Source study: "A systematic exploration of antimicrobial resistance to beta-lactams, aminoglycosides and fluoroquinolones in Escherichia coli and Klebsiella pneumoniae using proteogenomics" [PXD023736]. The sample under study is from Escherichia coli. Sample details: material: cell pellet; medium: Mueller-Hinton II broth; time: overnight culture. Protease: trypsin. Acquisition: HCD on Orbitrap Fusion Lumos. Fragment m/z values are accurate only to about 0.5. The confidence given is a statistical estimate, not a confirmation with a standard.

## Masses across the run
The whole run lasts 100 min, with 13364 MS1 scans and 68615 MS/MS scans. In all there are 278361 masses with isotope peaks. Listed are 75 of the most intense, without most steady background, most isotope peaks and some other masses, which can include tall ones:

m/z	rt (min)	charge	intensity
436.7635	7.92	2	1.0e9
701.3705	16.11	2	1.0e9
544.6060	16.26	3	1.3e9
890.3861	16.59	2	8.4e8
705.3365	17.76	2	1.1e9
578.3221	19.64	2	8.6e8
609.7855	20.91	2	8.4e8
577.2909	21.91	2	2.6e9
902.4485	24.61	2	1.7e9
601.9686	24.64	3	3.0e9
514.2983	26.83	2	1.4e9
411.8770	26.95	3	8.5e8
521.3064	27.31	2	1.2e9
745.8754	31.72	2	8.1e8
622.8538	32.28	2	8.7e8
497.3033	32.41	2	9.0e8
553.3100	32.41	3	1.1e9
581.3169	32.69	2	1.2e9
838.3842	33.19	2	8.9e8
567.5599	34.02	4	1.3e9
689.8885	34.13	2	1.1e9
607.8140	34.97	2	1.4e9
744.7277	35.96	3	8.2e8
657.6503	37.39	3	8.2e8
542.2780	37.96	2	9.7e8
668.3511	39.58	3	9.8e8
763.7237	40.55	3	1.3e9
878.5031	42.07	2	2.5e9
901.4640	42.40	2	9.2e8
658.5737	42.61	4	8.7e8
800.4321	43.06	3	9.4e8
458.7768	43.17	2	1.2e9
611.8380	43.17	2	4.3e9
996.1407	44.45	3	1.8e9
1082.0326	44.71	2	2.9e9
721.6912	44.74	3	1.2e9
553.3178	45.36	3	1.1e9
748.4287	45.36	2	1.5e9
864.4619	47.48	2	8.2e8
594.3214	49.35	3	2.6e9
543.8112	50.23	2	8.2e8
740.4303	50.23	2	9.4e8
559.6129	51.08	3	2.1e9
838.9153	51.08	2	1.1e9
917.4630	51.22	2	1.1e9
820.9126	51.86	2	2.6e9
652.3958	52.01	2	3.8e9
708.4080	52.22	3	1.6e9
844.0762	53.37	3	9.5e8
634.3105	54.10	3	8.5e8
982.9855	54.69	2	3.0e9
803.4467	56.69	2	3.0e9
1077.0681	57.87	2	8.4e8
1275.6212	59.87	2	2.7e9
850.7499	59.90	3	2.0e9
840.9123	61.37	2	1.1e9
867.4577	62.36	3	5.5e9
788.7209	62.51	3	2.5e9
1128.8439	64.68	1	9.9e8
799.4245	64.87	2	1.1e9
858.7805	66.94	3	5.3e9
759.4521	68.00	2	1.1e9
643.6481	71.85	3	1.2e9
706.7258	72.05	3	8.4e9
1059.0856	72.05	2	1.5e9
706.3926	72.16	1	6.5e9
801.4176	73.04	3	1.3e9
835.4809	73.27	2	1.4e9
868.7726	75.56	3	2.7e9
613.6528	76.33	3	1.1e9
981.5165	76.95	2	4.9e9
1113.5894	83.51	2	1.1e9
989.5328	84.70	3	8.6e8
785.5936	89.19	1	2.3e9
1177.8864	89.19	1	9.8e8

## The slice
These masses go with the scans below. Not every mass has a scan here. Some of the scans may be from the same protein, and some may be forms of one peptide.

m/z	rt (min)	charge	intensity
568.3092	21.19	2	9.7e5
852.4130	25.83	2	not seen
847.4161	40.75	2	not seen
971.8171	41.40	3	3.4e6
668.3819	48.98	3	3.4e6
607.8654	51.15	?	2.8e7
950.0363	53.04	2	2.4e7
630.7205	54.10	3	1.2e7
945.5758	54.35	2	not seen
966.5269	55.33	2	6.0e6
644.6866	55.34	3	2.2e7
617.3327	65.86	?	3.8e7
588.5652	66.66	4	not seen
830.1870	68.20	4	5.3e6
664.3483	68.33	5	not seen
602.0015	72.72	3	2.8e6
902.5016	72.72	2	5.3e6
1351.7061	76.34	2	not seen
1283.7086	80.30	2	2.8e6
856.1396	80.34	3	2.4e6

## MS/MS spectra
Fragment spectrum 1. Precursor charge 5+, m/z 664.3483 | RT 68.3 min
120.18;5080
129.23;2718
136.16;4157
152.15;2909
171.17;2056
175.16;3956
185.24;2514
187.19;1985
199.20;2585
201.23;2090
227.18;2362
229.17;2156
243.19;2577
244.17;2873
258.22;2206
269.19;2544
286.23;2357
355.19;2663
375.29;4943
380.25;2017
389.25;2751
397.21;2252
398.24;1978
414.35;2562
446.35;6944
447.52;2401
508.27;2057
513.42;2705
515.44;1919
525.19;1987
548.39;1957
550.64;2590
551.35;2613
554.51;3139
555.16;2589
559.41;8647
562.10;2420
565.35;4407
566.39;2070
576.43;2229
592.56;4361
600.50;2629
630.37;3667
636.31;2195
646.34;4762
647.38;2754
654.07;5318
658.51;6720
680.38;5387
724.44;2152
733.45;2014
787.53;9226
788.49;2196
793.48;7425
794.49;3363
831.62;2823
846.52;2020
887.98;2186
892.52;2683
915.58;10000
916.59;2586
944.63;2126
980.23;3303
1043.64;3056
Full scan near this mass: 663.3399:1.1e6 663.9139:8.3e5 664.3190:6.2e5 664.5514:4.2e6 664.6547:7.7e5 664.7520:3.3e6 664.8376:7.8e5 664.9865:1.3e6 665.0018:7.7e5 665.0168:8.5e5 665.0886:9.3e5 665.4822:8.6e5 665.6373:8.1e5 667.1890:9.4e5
Shortlist:
  DADKLFHSDAVPIDHLIAPEQLVIDNIYR (high, 99%)
Peak labels:
120.18;5080 = F immonium
129.23;2718 = ?
136.16;4157 = Y immonium
152.15;2909 = ?
171.17;2056 = ?
175.16;3956 = y1
185.24;2514 = ?
187.19;1985 = b2
199.20;2585 = ?
201.23;2090 = ?
227.18;2362 = ?
229.17;2156 = ?
243.19;2577 = ?
244.17;2873 = ?
258.22;2206 = ?
269.19;2544 = ?
286.23;2357 = ?
355.19;2663 = ?
375.29;4943 = ?
380.25;2017 = ?
389.25;2751 = ?
397.21;2252 = y6^2+
398.24;1978 = ?
414.35;2562 = b7^2+
446.35;6944 = ?
447.52;2401 = ?
508.27;2057 = ?
513.42;2705 = ?
515.44;1919 = ?
525.19;1987 = ?
548.39;1957 = y4-17
550.64;2590 = ?
551.35;2613 = ?
554.51;3139 = ?
555.16;2589 = ?
559.41;8647 = ?
562.10;2420 = ?
565.35;4407 = y4
566.39;2070 = y4 isotope
576.43;2229 = ?
592.56;4361 = b16^3+
600.50;2629 = b11^2+
630.37;3667 = b17^3+
636.31;2195 = ?
646.34;4762 = ?
647.38;2754 = ?
654.07;5318 = b18^3+
658.51;6720 = ?
680.38;5387 = y5
724.44;2152 = ?
733.45;2014 = ?
787.53;9226 = ?
788.49;2196 = ?
793.48;7425 = y6
794.49;3363 = y6 isotope
831.62;2823 = b15^2+
846.52;2020 = ?
887.98;2186 = b16^2+
892.52;2683 = y7
915.58;10000 = ?
916.59;2586 = ?
944.63;2126 = b17^2+
980.23;3303 = b18^2+
1043.64;3056 = ?

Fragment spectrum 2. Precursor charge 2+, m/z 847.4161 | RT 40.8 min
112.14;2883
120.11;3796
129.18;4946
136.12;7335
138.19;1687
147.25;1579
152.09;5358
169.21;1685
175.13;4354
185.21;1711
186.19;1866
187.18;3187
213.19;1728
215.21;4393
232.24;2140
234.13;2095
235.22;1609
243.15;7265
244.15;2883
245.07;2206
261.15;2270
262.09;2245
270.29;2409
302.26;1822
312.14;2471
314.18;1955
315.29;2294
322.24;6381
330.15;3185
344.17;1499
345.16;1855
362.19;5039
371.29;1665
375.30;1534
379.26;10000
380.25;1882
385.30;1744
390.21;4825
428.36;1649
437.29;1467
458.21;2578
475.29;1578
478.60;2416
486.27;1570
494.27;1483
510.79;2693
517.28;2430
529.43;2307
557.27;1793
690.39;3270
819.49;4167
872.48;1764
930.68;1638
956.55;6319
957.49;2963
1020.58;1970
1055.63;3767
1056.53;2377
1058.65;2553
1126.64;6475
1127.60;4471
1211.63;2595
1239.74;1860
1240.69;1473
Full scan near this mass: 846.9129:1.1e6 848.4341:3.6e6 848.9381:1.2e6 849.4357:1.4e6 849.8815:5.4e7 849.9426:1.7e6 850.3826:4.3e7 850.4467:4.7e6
Shortlist: unknown

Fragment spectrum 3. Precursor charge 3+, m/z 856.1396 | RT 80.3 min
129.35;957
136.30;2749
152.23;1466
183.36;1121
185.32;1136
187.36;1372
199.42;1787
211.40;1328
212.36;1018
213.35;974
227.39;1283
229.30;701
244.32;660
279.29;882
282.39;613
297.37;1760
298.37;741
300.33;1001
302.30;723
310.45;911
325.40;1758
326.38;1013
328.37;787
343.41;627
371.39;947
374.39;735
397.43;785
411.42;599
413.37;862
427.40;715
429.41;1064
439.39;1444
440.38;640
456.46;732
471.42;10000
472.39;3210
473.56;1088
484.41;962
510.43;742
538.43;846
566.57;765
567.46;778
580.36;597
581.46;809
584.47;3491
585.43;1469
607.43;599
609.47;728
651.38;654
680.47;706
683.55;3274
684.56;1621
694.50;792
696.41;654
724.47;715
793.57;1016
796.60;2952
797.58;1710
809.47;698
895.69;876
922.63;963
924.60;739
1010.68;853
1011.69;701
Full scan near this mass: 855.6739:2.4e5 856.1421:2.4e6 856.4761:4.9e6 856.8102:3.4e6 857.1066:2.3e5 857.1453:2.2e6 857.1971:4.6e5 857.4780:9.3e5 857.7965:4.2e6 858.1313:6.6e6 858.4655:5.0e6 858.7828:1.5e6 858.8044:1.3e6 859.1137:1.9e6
Shortlist:
  LLADAPLVEVADGEYDVIVLPGGIK (high, 99%)
Peak labels:
129.35;957 = ?
136.30;2749 = Y immonium
152.23;1466 = ?
183.36;1121 = ?
185.32;1136 = ?
187.36;1372 = ?
199.42;1787 = ?
211.40;1328 = ?
212.36;1018 = ?
213.35;974 = ?
227.39;1283 = ?
229.30;701 = ?
244.32;660 = ?
279.29;882 = ?
282.39;613 = ?
297.37;1760 = ?
298.37;741 = ?
300.33;1001 = y3-17
302.30;723 = ?
310.45;911 = ?
325.40;1758 = ?
326.38;1013 = ?
328.37;787 = ?
343.41;627 = ?
371.39;947 = ?
374.39;735 = y4
397.43;785 = ?
411.42;599 = ?
413.37;862 = b4
427.40;715 = ?
429.41;1064 = ?
439.39;1444 = ?
440.38;640 = ?
456.46;732 = ?
471.42;10000 = y5
472.39;3210 = y5 isotope
473.56;1088 = ?
484.41;962 = b5
510.43;742 = ?
538.43;846 = ?
566.57;765 = ?
567.46;778 = y6-17
580.36;597 = ?
581.46;809 = b6
584.47;3491 = y6
585.43;1469 = y6 isotope
607.43;599 = ?
609.47;728 = ?
651.38;654 = ?
680.47;706 = y13^2+
683.55;3274 = y7
684.56;1621 = y7 isotope
694.50;792 = b7
696.41;654 = ?
724.47;715 = ?
793.57;1016 = b8
796.60;2952 = y8
797.58;1710 = y8 isotope
809.47;698 = ?
895.69;876 = y9
922.63;963 = b9
924.60;739 = ?
1010.68;853 = y10
1011.69;701 = y10 isotope

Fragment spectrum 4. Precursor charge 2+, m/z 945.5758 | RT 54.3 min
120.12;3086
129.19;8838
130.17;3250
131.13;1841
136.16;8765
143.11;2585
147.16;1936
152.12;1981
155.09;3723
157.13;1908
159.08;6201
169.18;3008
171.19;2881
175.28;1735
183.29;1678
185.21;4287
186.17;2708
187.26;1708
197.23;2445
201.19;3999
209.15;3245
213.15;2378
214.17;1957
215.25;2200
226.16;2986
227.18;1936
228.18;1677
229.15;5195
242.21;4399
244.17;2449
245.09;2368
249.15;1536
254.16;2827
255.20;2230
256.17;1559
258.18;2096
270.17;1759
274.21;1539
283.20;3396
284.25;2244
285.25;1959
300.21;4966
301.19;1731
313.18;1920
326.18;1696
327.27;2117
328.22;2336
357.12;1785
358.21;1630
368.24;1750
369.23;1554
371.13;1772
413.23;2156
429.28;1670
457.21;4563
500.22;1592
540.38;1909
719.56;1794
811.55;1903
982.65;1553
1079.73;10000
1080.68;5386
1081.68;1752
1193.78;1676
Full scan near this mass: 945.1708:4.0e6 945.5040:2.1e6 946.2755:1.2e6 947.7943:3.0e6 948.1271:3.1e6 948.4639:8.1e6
Shortlist:
  VIDEIKLPPGTIIGAVVR (fairly high, 90%)
Peak labels:
120.12;3086 = ?
129.19;8838 = ?
130.17;3250 = ?
131.13;1841 = ?
136.16;8765 = ?
143.11;2585 = ?
147.16;1936 = ?
152.12;1981 = ?
155.09;3723 = ?
157.13;1908 = y1-18
159.08;6201 = ?
169.18;3008 = ?
171.19;2881 = ?
175.28;1735 = y1
183.29;1678 = ?
185.21;4287 = a2
186.17;2708 = ?
187.26;1708 = ?
197.23;2445 = ?
201.19;3999 = ?
209.15;3245 = ?
213.15;2378 = b2
214.17;1957 = ?
215.25;2200 = ?
226.16;2986 = ?
227.18;1936 = ?
228.18;1677 = ?
229.15;5195 = ?
242.21;4399 = ?
244.17;2449 = ?
245.09;2368 = ?
249.15;1536 = ?
254.16;2827 = ?
255.20;2230 = ?
256.17;1559 = ?
258.18;2096 = ?
270.17;1759 = ?
274.21;1539 = y2
283.20;3396 = ?
284.25;2244 = ?
285.25;1959 = ?
300.21;4966 = a3
301.19;1731 = ?
313.18;1920 = ?
326.18;1696 = ?
327.27;2117 = ?
328.22;2336 = b3
357.12;1785 = ?
358.21;1630 = ?
368.24;1750 = ?
369.23;1554 = ?
371.13;1772 = ?
413.23;2156 = ?
429.28;1670 = a4
457.21;4563 = b4
500.22;1592 = ?
540.38;1909 = y11^2+
719.56;1794 = ?
811.55;1903 = b7
982.65;1553 = y10
1079.73;10000 = y11
1080.68;5386 = y11 isotope
1081.68;1752 = ?
1193.78;1676 = ?

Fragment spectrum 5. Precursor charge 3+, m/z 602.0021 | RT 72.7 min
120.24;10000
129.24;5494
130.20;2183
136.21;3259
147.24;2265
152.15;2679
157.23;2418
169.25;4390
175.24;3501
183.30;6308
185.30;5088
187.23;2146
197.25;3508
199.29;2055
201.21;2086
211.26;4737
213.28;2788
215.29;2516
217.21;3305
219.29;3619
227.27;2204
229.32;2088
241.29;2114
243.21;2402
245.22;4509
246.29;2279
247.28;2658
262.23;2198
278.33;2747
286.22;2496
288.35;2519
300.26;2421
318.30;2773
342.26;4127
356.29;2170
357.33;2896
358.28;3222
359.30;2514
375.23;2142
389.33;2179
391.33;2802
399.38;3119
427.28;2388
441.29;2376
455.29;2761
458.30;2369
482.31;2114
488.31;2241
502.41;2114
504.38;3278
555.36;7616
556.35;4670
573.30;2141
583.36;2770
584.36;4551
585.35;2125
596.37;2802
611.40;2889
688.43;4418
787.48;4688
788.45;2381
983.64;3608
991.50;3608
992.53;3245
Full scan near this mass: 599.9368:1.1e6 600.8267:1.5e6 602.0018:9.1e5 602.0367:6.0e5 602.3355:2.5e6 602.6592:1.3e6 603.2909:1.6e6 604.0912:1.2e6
Shortlist:
  FVAINFEPVVGEILEK (fairly high, 95%)
Peak labels:
120.24;10000 = F immonium
129.24;5494 = ?
130.20;2183 = ?
136.21;3259 = ?
147.24;2265 = y1
152.15;2679 = ?
157.23;2418 = ?
169.25;4390 = ?
175.24;3501 = ?
183.30;6308 = ?
185.30;5088 = ?
187.23;2146 = ?
197.25;3508 = ?
199.29;2055 = ?
201.21;2086 = ?
211.26;4737 = ?
213.28;2788 = ?
215.29;2516 = ?
217.21;3305 = ?
219.29;3619 = a2
227.27;2204 = ?
229.32;2088 = ?
241.29;2114 = ?
243.21;2402 = ?
245.22;4509 = ?
246.29;2279 = ?
247.28;2658 = b2
262.23;2198 = ?
278.33;2747 = ?
286.22;2496 = ?
288.35;2519 = ?
300.26;2421 = b3-18
318.30;2773 = b3
342.26;4127 = ?
356.29;2170 = ?
357.33;2896 = ?
358.28;3222 = ?
359.30;2514 = ?
375.23;2142 = ?
389.33;2179 = y3
391.33;2802 = ?
399.38;3119 = ?
427.28;2388 = ?
441.29;2376 = ?
455.29;2761 = ?
458.30;2369 = ?
482.31;2114 = ?
488.31;2241 = ?
502.41;2114 = y4
504.38;3278 = ?
555.36;7616 = ?
556.35;4670 = ?
573.30;2141 = ?
583.36;2770 = ?
584.36;4551 = ?
585.35;2125 = ?
596.37;2802 = p-18^3+
611.40;2889 = ?
688.43;4418 = y6
787.48;4688 = y7
788.45;2381 = y7 isotope
983.64;3608 = y9
991.50;3608 = ?
992.53;3245 = ?

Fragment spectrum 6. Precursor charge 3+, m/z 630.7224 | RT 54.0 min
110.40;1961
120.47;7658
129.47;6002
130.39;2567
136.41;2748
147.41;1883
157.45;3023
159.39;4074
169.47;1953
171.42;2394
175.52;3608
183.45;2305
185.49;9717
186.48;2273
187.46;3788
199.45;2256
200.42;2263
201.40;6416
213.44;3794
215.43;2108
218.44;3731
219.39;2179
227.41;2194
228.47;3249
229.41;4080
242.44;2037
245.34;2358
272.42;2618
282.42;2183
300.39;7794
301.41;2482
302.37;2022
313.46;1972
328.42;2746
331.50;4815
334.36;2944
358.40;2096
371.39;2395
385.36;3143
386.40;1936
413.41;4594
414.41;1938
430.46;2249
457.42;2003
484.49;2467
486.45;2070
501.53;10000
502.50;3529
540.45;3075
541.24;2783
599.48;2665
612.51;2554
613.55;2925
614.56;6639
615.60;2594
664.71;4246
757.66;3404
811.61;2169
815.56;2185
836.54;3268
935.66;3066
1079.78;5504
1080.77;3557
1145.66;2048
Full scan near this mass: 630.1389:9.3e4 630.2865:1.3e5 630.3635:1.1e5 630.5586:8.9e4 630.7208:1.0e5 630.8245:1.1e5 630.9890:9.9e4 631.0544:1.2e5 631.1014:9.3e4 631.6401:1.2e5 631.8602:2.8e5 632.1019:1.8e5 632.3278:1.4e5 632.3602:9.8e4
The same neutral mass as scan 4, at another charge and at about the same time. The peaks in common include scan 4's b2, b3, b4, b7, y1, y11 and y11^2+.
Shortlist:
  VIDEIKLPPGTIIGAVVR (high, 99%)
Peak labels:
110.40;1961 = ?
120.47;7658 = ?
129.47;6002 = ?
130.39;2567 = ?
136.41;2748 = ?
147.41;1883 = ?
157.45;3023 = ?
159.39;4074 = ?
169.47;1953 = ?
171.42;2394 = ?
175.52;3608 = y1
183.45;2305 = ?
185.49;9717 = a2
186.48;2273 = ?
187.46;3788 = y3^2+
199.45;2256 = ?
200.42;2263 = ?
201.40;6416 = ?
213.44;3794 = b2
215.43;2108 = ?
218.44;3731 = ?
219.39;2179 = ?
227.41;2194 = ?
228.47;3249 = ?
229.41;4080 = ?
242.44;2037 = ?
245.34;2358 = ?
272.42;2618 = ?
282.42;2183 = ?
300.39;7794 = a3
301.41;2482 = ?
302.37;2022 = ?
313.46;1972 = ?
328.42;2746 = b3
331.50;4815 = ?
334.36;2944 = ?
358.40;2096 = ?
371.39;2395 = ?
385.36;3143 = ?
386.40;1936 = ?
413.41;4594 = ?
414.41;1938 = ?
430.46;2249 = ?
457.42;2003 = b4
484.49;2467 = y5-17
486.45;2070 = ?
501.53;10000 = y5
502.50;3529 = y5 isotope
540.45;3075 = y11^2+
541.24;2783 = ?
599.48;2665 = ?
612.51;2554 = ?
613.55;2925 = ?
614.56;6639 = y6
615.60;2594 = y6 isotope
664.71;4246 = ?
757.66;3404 = ?
811.61;2169 = b7
815.56;2185 = ?
836.54;3268 = ?
935.66;3066 = ?
1079.78;5504 = y11
1080.77;3557 = y11 isotope
1145.66;2048 = ?

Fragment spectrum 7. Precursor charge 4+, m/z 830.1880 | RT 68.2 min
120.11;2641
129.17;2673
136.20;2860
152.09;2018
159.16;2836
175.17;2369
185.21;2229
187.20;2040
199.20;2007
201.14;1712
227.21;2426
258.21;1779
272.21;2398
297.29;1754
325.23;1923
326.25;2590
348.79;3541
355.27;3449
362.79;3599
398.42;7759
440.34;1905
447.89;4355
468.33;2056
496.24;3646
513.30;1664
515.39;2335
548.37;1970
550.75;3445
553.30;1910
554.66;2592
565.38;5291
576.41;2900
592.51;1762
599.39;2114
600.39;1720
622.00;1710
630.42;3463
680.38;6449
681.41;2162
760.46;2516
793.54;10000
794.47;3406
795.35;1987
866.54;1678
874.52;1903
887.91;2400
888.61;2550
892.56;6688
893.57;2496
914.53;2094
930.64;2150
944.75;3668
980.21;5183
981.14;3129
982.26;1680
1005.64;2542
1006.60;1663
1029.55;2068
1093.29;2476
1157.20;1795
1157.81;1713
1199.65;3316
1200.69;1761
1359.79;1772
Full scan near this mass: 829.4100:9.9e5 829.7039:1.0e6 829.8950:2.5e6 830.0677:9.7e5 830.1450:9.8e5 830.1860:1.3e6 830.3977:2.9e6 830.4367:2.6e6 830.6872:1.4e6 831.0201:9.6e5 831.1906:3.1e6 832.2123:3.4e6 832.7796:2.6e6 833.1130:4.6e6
Same neutral mass as scan 1, at another charge and at about the same time. Shared peaks include that scan's b17^2+, b17^3+, b18^2+, y1, y4, y5, y6 and y7.
Shortlist:
  DADKLFHSDAVPIDHLIAPEQLVIDNIYR (high, 99%)
Peak labels:
120.11;2641 = F immonium
129.17;2673 = ?
136.20;2860 = Y immonium
152.09;2018 = ?
159.16;2836 = a2
175.17;2369 = y1
185.21;2229 = ?
187.20;2040 = b2
199.20;2007 = ?
201.14;1712 = ?
227.21;2426 = ?
258.21;1779 = ?
272.21;2398 = b5^2+
297.29;1754 = ?
325.23;1923 = ?
326.25;2590 = ?
348.79;3541 = ?
355.27;3449 = ?
362.79;3599 = ?
398.42;7759 = ?
440.34;1905 = ?
447.89;4355 = ?
468.33;2056 = ?
496.24;3646 = ?
513.30;1664 = ?
515.39;2335 = b9^2+ or a5
548.37;1970 = y4-17
550.75;3445 = b10^2+
553.30;1910 = ?
554.66;2592 = ?
565.38;5291 = y4
576.41;2900 = ?
592.51;1762 = ?
599.39;2114 = ?
600.39;1720 = ?
622.00;1710 = ?
630.42;3463 = b17^3+
680.38;6449 = y5
681.41;2162 = y5 isotope
760.46;2516 = ?
793.54;10000 = y6
794.47;3406 = y6 isotope
795.35;1987 = ?
866.54;1678 = ?
874.52;1903 = y7-18
887.91;2400 = b16^2+
888.61;2550 = ?
892.56;6688 = y7
893.57;2496 = y7 isotope
914.53;2094 = b8
930.64;2150 = ?
944.75;3668 = b17^2+
980.21;5183 = b18^2+
981.14;3129 = ?
982.26;1680 = ?
1005.64;2542 = y8
1006.60;1663 = y8 isotope
1029.55;2068 = b9
1093.29;2476 = b20^2+
1157.20;1795 = b21^2+
1157.81;1713 = ?
1199.65;3316 = b11
1200.69;1761 = b11 isotope
1359.79;1772 = y11

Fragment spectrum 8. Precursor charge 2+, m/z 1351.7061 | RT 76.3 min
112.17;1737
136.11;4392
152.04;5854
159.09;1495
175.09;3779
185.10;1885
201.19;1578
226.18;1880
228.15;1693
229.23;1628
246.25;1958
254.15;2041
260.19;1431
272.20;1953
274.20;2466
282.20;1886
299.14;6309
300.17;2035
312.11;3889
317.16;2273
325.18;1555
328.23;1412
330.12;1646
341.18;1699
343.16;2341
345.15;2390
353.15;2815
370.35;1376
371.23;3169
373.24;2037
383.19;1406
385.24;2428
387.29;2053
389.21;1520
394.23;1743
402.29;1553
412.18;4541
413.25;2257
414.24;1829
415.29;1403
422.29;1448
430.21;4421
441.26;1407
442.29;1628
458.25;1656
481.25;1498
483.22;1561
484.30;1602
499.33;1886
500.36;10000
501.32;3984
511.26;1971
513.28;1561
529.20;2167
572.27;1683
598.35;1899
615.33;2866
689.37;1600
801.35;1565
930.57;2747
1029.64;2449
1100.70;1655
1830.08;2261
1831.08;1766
Shortlist:
  SASALVC[Carbamidomethyl]LAPGSEETEAVTTIDLLVR (high, 99%)
Peak labels:
112.17;1737 = ?
136.11;4392 = ?
152.04;5854 = ?
159.09;1495 = b2
175.09;3779 = y1
185.10;1885 = ?
201.19;1578 = ?
226.18;1880 = ?
228.15;1693 = b3-18
229.23;1628 = ?
246.25;1958 = b3
254.15;2041 = ?
260.19;1431 = ?
272.20;1953 = ?
274.20;2466 = y2
282.20;1886 = ?
299.14;6309 = b4-18
300.17;2035 = ?
312.11;3889 = ?
317.16;2273 = b4
325.18;1555 = ?
328.23;1412 = ?
330.12;1646 = ?
341.18;1699 = ?
343.16;2341 = ?
345.15;2390 = ?
353.15;2815 = ?
370.35;1376 = y3-17
371.23;3169 = ?
373.24;2037 = ?
383.19;1406 = ?
385.24;2428 = ?
387.29;2053 = y3
389.21;1520 = ?
394.23;1743 = ?
402.29;1553 = a5
412.18;4541 = b5-18
413.25;2257 = ?
414.24;1829 = ?
415.29;1403 = ?
422.29;1448 = ?
430.21;4421 = b5
441.26;1407 = ?
442.29;1628 = ?
458.25;1656 = ?
481.25;1498 = ?
483.22;1561 = ?
484.30;1602 = ?
499.33;1886 = ?
500.36;10000 = y4
501.32;3984 = y4 isotope
511.26;1971 = b6-18
513.28;1561 = ?
529.20;2167 = b6
572.27;1683 = ?
598.35;1899 = y5-17
615.33;2866 = y5
689.37;1600 = b7
801.35;1565 = ?
930.57;2747 = y8
1029.64;2449 = y9
1100.70;1655 = y10
1830.08;2261 = y17
1831.08;1766 = y17 isotope

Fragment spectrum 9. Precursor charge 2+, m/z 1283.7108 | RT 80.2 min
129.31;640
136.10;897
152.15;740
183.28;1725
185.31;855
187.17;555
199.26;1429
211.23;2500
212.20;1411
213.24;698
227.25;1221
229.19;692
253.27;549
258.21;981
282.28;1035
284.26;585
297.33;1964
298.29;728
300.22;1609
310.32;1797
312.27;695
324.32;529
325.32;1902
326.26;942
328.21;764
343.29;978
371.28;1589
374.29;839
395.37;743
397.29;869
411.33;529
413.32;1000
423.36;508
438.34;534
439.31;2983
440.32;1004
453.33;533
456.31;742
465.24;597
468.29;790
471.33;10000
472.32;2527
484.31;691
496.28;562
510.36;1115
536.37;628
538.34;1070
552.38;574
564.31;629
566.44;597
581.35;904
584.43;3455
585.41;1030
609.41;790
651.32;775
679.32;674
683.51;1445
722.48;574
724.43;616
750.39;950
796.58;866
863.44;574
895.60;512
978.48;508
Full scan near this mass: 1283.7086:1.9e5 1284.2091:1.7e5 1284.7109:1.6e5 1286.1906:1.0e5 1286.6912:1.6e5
The same neutral mass as scan 3, at another charge and at about the same time. Recurring here: that scan's b5, b6, y4, y5, y6, y7, y8 and y9.
Shortlist:
  LLADAPLVEVADGEYDVIVLPGGIK (fairly high, 90%)
Peak labels:
129.31;640 = ?
136.10;897 = Y immonium
152.15;740 = ?
183.28;1725 = ?
185.31;855 = ?
187.17;555 = ?
199.26;1429 = a2
211.23;2500 = ?
212.20;1411 = ?
213.24;698 = ?
227.25;1221 = b2
229.19;692 = ?
253.27;549 = ?
258.21;981 = ?
282.28;1035 = ?
284.26;585 = ?
297.33;1964 = ?
298.29;728 = b3
300.22;1609 = y3-17
310.32;1797 = ?
312.27;695 = ?
324.32;529 = ?
325.32;1902 = ?
326.26;942 = ?
328.21;764 = ?
343.29;978 = ?
371.28;1589 = ?
374.29;839 = y4
395.37;743 = b4-18
397.29;869 = ?
411.33;529 = ?
413.32;1000 = b4
423.36;508 = ?
438.34;534 = ?
439.31;2983 = ?
440.32;1004 = ?
453.33;533 = y5-18
456.31;742 = a5
465.24;597 = ?
468.29;790 = ?
471.33;10000 = y5
472.32;2527 = y5 isotope
484.31;691 = b5
496.28;562 = ?
510.36;1115 = ?
536.37;628 = ?
538.34;1070 = ?
552.38;574 = ?
564.31;629 = ?
566.44;597 = y6-18
581.35;904 = b6
584.43;3455 = y6
585.41;1030 = y6 isotope
609.41;790 = ?
651.32;775 = ?
679.32;674 = ?
683.51;1445 = y7
722.48;574 = ?
724.43;616 = ?
750.39;950 = ?
796.58;866 = y8
863.44;574 = ?
895.60;512 = y9
978.48;508 = ?

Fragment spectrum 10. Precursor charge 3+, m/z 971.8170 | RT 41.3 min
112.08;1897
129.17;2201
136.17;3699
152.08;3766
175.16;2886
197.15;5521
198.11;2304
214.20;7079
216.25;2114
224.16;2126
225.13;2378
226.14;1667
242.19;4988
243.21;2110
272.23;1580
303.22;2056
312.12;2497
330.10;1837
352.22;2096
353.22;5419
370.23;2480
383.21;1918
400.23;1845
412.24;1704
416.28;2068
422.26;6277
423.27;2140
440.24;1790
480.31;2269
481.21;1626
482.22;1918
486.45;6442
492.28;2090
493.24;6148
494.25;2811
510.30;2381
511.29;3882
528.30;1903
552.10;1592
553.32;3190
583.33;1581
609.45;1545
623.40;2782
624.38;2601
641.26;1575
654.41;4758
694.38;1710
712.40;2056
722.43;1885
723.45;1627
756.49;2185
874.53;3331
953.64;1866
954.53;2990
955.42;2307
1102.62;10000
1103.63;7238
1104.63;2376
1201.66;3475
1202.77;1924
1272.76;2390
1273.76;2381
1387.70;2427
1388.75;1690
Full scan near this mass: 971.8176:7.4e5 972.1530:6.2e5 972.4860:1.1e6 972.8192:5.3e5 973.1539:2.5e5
Shortlist:
  QLQSALVETAQNNQDAVMPGYTHLQR with an M+1 precursor (fairly high, 85%)
Peak labels:
112.08;1897 = ?
129.17;2201 = ?
136.17;3699 = Y immonium
152.08;3766 = y2^2+
175.16;2886 = y1
197.15;5521 = ?
198.11;2304 = ?
214.20;7079 = a2
216.25;2114 = ?
224.16;2126 = b2-18
225.13;2378 = b2-17
226.14;1667 = ?
242.19;4988 = b2
243.21;2110 = ?
272.23;1580 = ?
303.22;2056 = y2
312.12;2497 = ?
330.10;1837 = ?
352.22;2096 = b3-18
353.22;5419 = b3-17
370.23;2480 = b3
383.21;1918 = ?
400.23;1845 = ?
412.24;1704 = ?
416.28;2068 = y3
422.26;6277 = ?
423.27;2140 = ?
440.24;1790 = b4-17
480.31;2269 = ?
481.21;1626 = ?
482.22;1918 = ?
486.45;6442 = y8^2+
492.28;2090 = ?
493.24;6148 = ?
494.25;2811 = ?
510.30;2381 = b5-18
511.29;3882 = b5-17
528.30;1903 = b5
552.10;1592 = y9^2+
553.32;3190 = y4
583.33;1581 = ?
609.45;1545 = ?
623.40;2782 = b6-18
624.38;2601 = ?
641.26;1575 = b6
654.41;4758 = y5
694.38;1710 = y12^2+
712.40;2056 = ?
722.43;1885 = b7-18
723.45;1627 = ?
756.49;2185 = ?
874.53;3331 = y7
953.64;1866 = ?
954.53;2990 = y8-17
955.42;2307 = y8-17 isotope
1102.62;10000 = y9
1103.63;7238 = y9 isotope
1104.63;2376 = ?
1201.66;3475 = y10
1202.77;1924 = y10 isotope
1272.76;2390 = y11
1273.76;2381 = y11 isotope
1387.70;2427 = y12
1388.75;1690 = y12 isotope

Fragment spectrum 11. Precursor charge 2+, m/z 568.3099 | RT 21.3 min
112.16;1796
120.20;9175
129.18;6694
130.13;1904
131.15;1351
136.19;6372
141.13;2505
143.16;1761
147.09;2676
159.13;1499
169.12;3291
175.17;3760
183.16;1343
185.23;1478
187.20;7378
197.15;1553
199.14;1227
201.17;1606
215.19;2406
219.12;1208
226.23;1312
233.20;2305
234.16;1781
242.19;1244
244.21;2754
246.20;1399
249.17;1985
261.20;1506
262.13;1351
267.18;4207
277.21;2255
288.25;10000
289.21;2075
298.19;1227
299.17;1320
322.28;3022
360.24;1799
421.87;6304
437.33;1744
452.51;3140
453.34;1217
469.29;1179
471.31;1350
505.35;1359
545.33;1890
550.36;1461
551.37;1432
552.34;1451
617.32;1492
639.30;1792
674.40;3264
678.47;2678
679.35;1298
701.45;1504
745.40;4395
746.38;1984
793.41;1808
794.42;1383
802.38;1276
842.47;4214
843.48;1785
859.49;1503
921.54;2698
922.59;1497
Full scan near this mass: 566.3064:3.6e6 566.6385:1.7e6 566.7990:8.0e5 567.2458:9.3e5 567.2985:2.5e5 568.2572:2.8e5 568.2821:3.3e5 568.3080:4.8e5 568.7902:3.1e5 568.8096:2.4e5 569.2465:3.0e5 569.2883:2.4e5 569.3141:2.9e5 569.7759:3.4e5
Shortlist:
  TLQDKFDLR (high, 99%)
Peak labels:
112.16;1796 = ?
120.20;9175 = F immonium
129.18;6694 = ?
130.13;1904 = ?
131.15;1351 = ?
136.19;6372 = ?
141.13;2505 = ?
143.16;1761 = ?
147.09;2676 = ?
159.13;1499 = ?
169.12;3291 = ?
175.17;3760 = y1
183.16;1343 = ?
185.23;1478 = ?
187.20;7378 = a2
197.15;1553 = b2-18
199.14;1227 = ?
201.17;1606 = ?
215.19;2406 = b2
219.12;1208 = ?
226.23;1312 = ?
233.20;2305 = ?
234.16;1781 = ?
242.19;1244 = ?
244.21;2754 = ?
246.20;1399 = ?
249.17;1985 = ?
261.20;1506 = ?
262.13;1351 = ?
267.18;4207 = ?
277.21;2255 = ?
288.25;10000 = y2
289.21;2075 = ?
298.19;1227 = ?
299.17;1320 = ?
322.28;3022 = ?
360.24;1799 = ?
421.87;6304 = ?
437.33;1744 = ?
452.51;3140 = ?
453.34;1217 = ?
469.29;1179 = ?
471.31;1350 = ?
505.35;1359 = ?
545.33;1890 = ?
550.36;1461 = y4
551.37;1432 = ?
552.34;1451 = ?
617.32;1492 = ?
639.30;1792 = ?
674.40;3264 = ?
678.47;2678 = y5
679.35;1298 = y5 isotope
701.45;1504 = ?
745.40;4395 = ?
746.38;1984 = ?
793.41;1808 = y6
794.42;1383 = ?
802.38;1276 = ?
842.47;4214 = ?
843.48;1785 = ?
859.49;1503 = ?
921.54;2698 = y7
922.59;1497 = y7 isotope

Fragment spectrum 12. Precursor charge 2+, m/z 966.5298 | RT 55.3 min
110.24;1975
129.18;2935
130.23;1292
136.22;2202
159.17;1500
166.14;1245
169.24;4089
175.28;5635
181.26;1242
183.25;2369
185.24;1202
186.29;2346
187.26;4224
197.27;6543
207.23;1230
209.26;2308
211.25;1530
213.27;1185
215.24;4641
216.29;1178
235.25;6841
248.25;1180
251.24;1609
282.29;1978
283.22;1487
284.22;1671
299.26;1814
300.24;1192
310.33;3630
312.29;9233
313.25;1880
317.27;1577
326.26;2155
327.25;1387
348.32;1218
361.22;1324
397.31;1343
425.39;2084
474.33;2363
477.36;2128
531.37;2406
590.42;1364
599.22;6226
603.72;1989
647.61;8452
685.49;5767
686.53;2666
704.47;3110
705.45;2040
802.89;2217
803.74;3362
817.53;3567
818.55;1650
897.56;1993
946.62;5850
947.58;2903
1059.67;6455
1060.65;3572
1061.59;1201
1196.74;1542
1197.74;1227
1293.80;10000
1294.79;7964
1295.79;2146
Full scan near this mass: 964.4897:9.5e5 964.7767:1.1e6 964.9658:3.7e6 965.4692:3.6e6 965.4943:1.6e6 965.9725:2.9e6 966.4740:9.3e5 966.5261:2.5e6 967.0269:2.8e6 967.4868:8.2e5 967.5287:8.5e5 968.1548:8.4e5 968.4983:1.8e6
Shortlist:
  ITLPVDPHLEITEIADR (high, 99%)
Peak labels:
110.24;1975 = H immonium
129.18;2935 = ?
130.23;1292 = ?
136.22;2202 = ?
159.17;1500 = ?
166.14;1245 = ?
169.24;4089 = ?
175.28;5635 = y1
181.26;1242 = ?
183.25;2369 = ?
185.24;1202 = ?
186.29;2346 = ?
187.26;4224 = a2
197.27;6543 = b2-18
207.23;1230 = ?
209.26;2308 = ?
211.25;1530 = ?
213.27;1185 = ?
215.24;4641 = b2
216.29;1178 = ?
235.25;6841 = ?
248.25;1180 = ?
251.24;1609 = ?
282.29;1978 = ?
283.22;1487 = ?
284.22;1671 = ?
299.26;1814 = ?
300.24;1192 = ?
310.33;3630 = b3-18
312.29;9233 = ?
313.25;1880 = ?
317.27;1577 = ?
326.26;2155 = ?
327.25;1387 = ?
348.32;1218 = ?
361.22;1324 = y3
397.31;1343 = a4
425.39;2084 = b4
474.33;2363 = y4
477.36;2128 = ?
531.37;2406 = ?
590.42;1364 = ?
599.22;6226 = y10^2+
603.72;1989 = ?
647.61;8452 = y11^2+
685.49;5767 = ?
686.53;2666 = ?
704.47;3110 = y6
705.45;2040 = ?
802.89;2217 = ?
803.74;3362 = ?
817.53;3567 = y7
818.55;1650 = y7 isotope
897.56;1993 = ?
946.62;5850 = y8
947.58;2903 = y8 isotope
1059.67;6455 = y9
1060.65;3572 = y9 isotope
1061.59;1201 = ?
1196.74;1542 = y10
1197.74;1227 = y10 isotope
1293.80;10000 = y11
1294.79;7964 = y11 isotope
1295.79;2146 = ?

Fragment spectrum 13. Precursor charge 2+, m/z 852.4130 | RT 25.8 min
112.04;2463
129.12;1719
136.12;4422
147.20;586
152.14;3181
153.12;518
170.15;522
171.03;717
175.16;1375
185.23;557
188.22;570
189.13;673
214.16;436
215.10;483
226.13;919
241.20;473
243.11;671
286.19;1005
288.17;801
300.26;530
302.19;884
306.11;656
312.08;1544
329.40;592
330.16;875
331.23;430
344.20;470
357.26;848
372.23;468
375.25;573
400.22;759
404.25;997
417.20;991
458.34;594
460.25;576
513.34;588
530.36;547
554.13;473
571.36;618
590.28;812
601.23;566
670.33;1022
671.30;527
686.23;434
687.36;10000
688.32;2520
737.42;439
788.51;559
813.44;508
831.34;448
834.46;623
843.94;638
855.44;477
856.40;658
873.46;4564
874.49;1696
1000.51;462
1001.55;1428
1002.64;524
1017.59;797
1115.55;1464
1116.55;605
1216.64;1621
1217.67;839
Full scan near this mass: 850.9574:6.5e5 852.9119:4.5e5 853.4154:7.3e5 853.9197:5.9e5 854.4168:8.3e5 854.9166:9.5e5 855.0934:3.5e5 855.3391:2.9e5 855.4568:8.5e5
Shortlist:
  MGLDATNKWPGETQR (high, 99%)
Peak labels:
112.04;2463 = ?
129.12;1719 = ?
136.12;4422 = ?
147.20;586 = ?
152.14;3181 = ?
153.12;518 = ?
170.15;522 = ?
171.03;717 = b2-18
175.16;1375 = y1
185.23;557 = ?
188.22;570 = ?
189.13;673 = b2
214.16;436 = ?
215.10;483 = ?
226.13;919 = ?
241.20;473 = ?
243.11;671 = ?
286.19;1005 = y2-17
288.17;801 = ?
300.26;530 = ?
302.19;884 = b3
306.11;656 = ?
312.08;1544 = ?
329.40;592 = ?
330.16;875 = ?
331.23;430 = ?
344.20;470 = ?
357.26;848 = ?
372.23;468 = ?
375.25;573 = ?
400.22;759 = b4-17
404.25;997 = y3
417.20;991 = b4
458.34;594 = ?
460.25;576 = a5
513.34;588 = ?
530.36;547 = ?
554.13;473 = ?
571.36;618 = b6-18
590.28;812 = y5
601.23;566 = ?
670.33;1022 = y6-17
671.30;527 = y6-17 isotope
686.23;434 = b7-17
687.36;10000 = y6
688.32;2520 = y6 isotope
737.42;439 = ?
788.51;559 = ?
813.44;508 = b8-18
831.34;448 = b8
834.46;623 = ?
843.94;638 = ?
855.44;477 = y7-18
856.40;658 = y7-17
873.46;4564 = y7
874.49;1696 = y7 isotope
1000.51;462 = b9-17
1001.55;1428 = y8
1002.64;524 = y8 isotope
1017.59;797 = b9
1115.55;1464 = y9
1116.55;605 = y9 isotope
1216.64;1621 = y10
1217.67;839 = y10 isotope

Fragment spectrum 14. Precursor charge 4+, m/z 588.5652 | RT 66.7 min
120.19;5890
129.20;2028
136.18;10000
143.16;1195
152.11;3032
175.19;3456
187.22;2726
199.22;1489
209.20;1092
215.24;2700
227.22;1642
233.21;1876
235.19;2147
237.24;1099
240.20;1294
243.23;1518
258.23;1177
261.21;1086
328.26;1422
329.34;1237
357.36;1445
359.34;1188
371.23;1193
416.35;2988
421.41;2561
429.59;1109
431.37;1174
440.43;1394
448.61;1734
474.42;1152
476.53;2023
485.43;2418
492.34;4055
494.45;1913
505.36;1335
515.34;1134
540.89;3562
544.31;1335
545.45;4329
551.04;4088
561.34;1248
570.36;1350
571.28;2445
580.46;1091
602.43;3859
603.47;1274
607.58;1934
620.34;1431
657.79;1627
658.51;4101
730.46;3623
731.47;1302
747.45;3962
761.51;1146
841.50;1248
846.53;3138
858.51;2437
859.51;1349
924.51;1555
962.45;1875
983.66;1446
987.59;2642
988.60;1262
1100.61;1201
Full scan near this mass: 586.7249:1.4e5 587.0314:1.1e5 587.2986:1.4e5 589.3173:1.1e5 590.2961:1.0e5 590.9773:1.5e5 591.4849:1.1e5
Shortlist:
  YNDLRDFLTLLEQQGELKR (high, 99%)
Peak labels:
120.19;5890 = F immonium
129.20;2028 = ?
136.18;10000 = Y immonium
143.16;1195 = ?
152.11;3032 = y2^2+
175.19;3456 = y1
187.22;2726 = ?
199.22;1489 = ?
209.20;1092 = ?
215.24;2700 = ?
227.22;1642 = ?
233.21;1876 = ?
235.19;2147 = ?
237.24;1099 = ?
240.20;1294 = ?
243.23;1518 = ?
258.23;1177 = ?
261.21;1086 = ?
328.26;1422 = ?
329.34;1237 = ?
357.36;1445 = ?
359.34;1188 = ?
371.23;1193 = ?
416.35;2988 = y3
421.41;2561 = ?
429.59;1109 = ?
431.37;1174 = ?
440.43;1394 = ?
448.61;1734 = ?
474.42;1152 = ?
476.53;2023 = ?
485.43;2418 = ?
492.34;4055 = ?
494.45;1913 = y8^2+
505.36;1335 = ?
515.34;1134 = ?
540.89;3562 = ?
544.31;1335 = ?
545.45;4329 = y4
551.04;4088 = y9^2+
561.34;1248 = ?
570.36;1350 = ?
571.28;2445 = ?
580.46;1091 = ?
602.43;3859 = y5
603.47;1274 = y5 isotope
607.58;1934 = y10^2+
620.34;1431 = ?
657.79;1627 = y11^2+
658.51;4101 = ?
730.46;3623 = y6
731.47;1302 = y6 isotope
747.45;3962 = b12^2+
761.51;1146 = ?
841.50;1248 = y7-17
846.53;3138 = ?
858.51;2437 = y7
859.51;1349 = y7 isotope
924.51;1555 = b7
962.45;1875 = ?
983.66;1446 = ?
987.59;2642 = y8
988.60;1262 = y8 isotope
1100.61;1201 = y9

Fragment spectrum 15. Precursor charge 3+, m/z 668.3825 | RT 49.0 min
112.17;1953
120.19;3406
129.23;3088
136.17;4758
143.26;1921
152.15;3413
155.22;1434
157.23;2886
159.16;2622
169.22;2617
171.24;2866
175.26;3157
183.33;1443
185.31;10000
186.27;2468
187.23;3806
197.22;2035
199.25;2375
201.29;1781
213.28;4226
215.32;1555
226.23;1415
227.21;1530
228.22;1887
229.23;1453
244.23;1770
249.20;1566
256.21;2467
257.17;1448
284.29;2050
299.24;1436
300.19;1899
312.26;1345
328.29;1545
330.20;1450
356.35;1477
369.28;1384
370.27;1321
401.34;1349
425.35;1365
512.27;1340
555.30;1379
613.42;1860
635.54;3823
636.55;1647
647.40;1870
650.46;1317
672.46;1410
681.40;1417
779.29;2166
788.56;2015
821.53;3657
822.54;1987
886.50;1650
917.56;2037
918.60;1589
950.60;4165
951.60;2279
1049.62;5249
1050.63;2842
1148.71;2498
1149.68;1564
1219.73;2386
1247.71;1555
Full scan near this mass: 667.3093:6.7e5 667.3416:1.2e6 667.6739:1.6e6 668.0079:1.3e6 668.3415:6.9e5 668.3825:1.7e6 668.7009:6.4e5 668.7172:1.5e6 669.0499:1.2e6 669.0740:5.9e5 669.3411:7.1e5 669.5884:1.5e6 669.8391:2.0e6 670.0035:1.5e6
Shortlist:
  LVSSVLNAAVVEGEPIHLR (high, 99%)
Peak labels:
112.17;1953 = ?
120.19;3406 = ?
129.23;3088 = ?
136.17;4758 = ?
143.26;1921 = ?
152.15;3413 = ?
155.22;1434 = ?
157.23;2886 = ?
159.16;2622 = ?
169.22;2617 = ?
171.24;2866 = ?
175.26;3157 = y1
183.33;1443 = ?
185.31;10000 = a2
186.27;2468 = ?
187.23;3806 = ?
197.22;2035 = ?
199.25;2375 = ?
201.29;1781 = ?
213.28;4226 = b2
215.32;1555 = ?
226.23;1415 = ?
227.21;1530 = ?
228.22;1887 = ?
229.23;1453 = ?
244.23;1770 = ?
249.20;1566 = ?
256.21;2467 = ?
257.17;1448 = ?
284.29;2050 = ?
299.24;1436 = ?
300.19;1899 = b3
312.26;1345 = ?
328.29;1545 = ?
330.20;1450 = ?
356.35;1477 = ?
369.28;1384 = b4-18
370.27;1321 = ?
401.34;1349 = ?
425.35;1365 = y3
512.27;1340 = ?
555.30;1379 = ?
613.42;1860 = ?
635.54;3823 = y5
636.55;1647 = y5 isotope
647.40;1870 = ?
650.46;1317 = ?
672.46;1410 = ?
681.40;1417 = ?
779.29;2166 = ?
788.56;2015 = ?
821.53;3657 = y7
822.54;1987 = y7 isotope
886.50;1650 = ?
917.56;2037 = ?
918.60;1589 = ?
950.60;4165 = y8
951.60;2279 = y8 isotope
1049.62;5249 = y9
1050.63;2842 = y9 isotope
1148.71;2498 = y10
1149.68;1564 = y10 isotope
1219.73;2386 = y11
1247.71;1555 = ?

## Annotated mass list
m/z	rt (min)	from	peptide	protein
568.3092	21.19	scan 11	TLQDKFDLR	trkA
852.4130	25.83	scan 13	MGLDATNKWPGETQR	ubiD
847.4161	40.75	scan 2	unknown	-
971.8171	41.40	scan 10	QLQSALVETAQNNQDAVMPGYTHLQR with an M+1 precursor	argH
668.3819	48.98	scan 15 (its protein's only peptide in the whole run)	LVSSVLNAAVVEGEPIHLR	nhaR (rests on one peptide)
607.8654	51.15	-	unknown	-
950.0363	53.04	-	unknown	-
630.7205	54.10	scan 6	VIDEIKLPPGTIIGAVVR	trkA
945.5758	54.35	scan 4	VIDEIKLPPGTIIGAVVR	trkA
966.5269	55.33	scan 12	ITLPVDPHLEITEIADR	ubiD
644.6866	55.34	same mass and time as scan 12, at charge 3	ITLPVDPHLEITEIADR	ubiD
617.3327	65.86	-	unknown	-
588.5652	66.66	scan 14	YNDLRDFLTLLEQQGELKR	ubiD
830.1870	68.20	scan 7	DADKLFHSDAVPIDHLIAPEQLVIDNIYR	trkA
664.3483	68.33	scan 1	DADKLFHSDAVPIDHLIAPEQLVIDNIYR	trkA
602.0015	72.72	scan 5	FVAINFEPVVGEILEK	thiI
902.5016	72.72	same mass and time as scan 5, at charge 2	FVAINFEPVVGEILEK	thiI
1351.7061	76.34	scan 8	SASALVC[Carbamidomethyl]LAPGSEETEAVTTIDLLVR	yajL
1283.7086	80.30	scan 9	LLADAPLVEVADGEYDVIVLPGGIK	yajL
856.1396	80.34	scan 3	LLADAPLVEVADGEYDVIVLPGGIK	yajL

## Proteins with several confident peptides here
- Scans 1, 4, 6, 7 and 11: 3 peptides of Trk system potassium uptake protein TrkA (trkA, P0AGJ0). These scans cover residues 38-46, 107-135 and 398-415 of its 458 residues.
- Scans 3, 8 and 9: 2 peptides of Protein/nucleic acid deglycase 3 (yajL, Q46948). These scans cover residues 2-27 and 53-77 of its 196 residues.
- Scans 12, 13 and 14: 3 peptides of 3-octaprenyl-4-hydroxybenzoate carboxy-lyase (ubiD, P58194). These scans cover residues 6-41 and 451-465 of its 497 residues.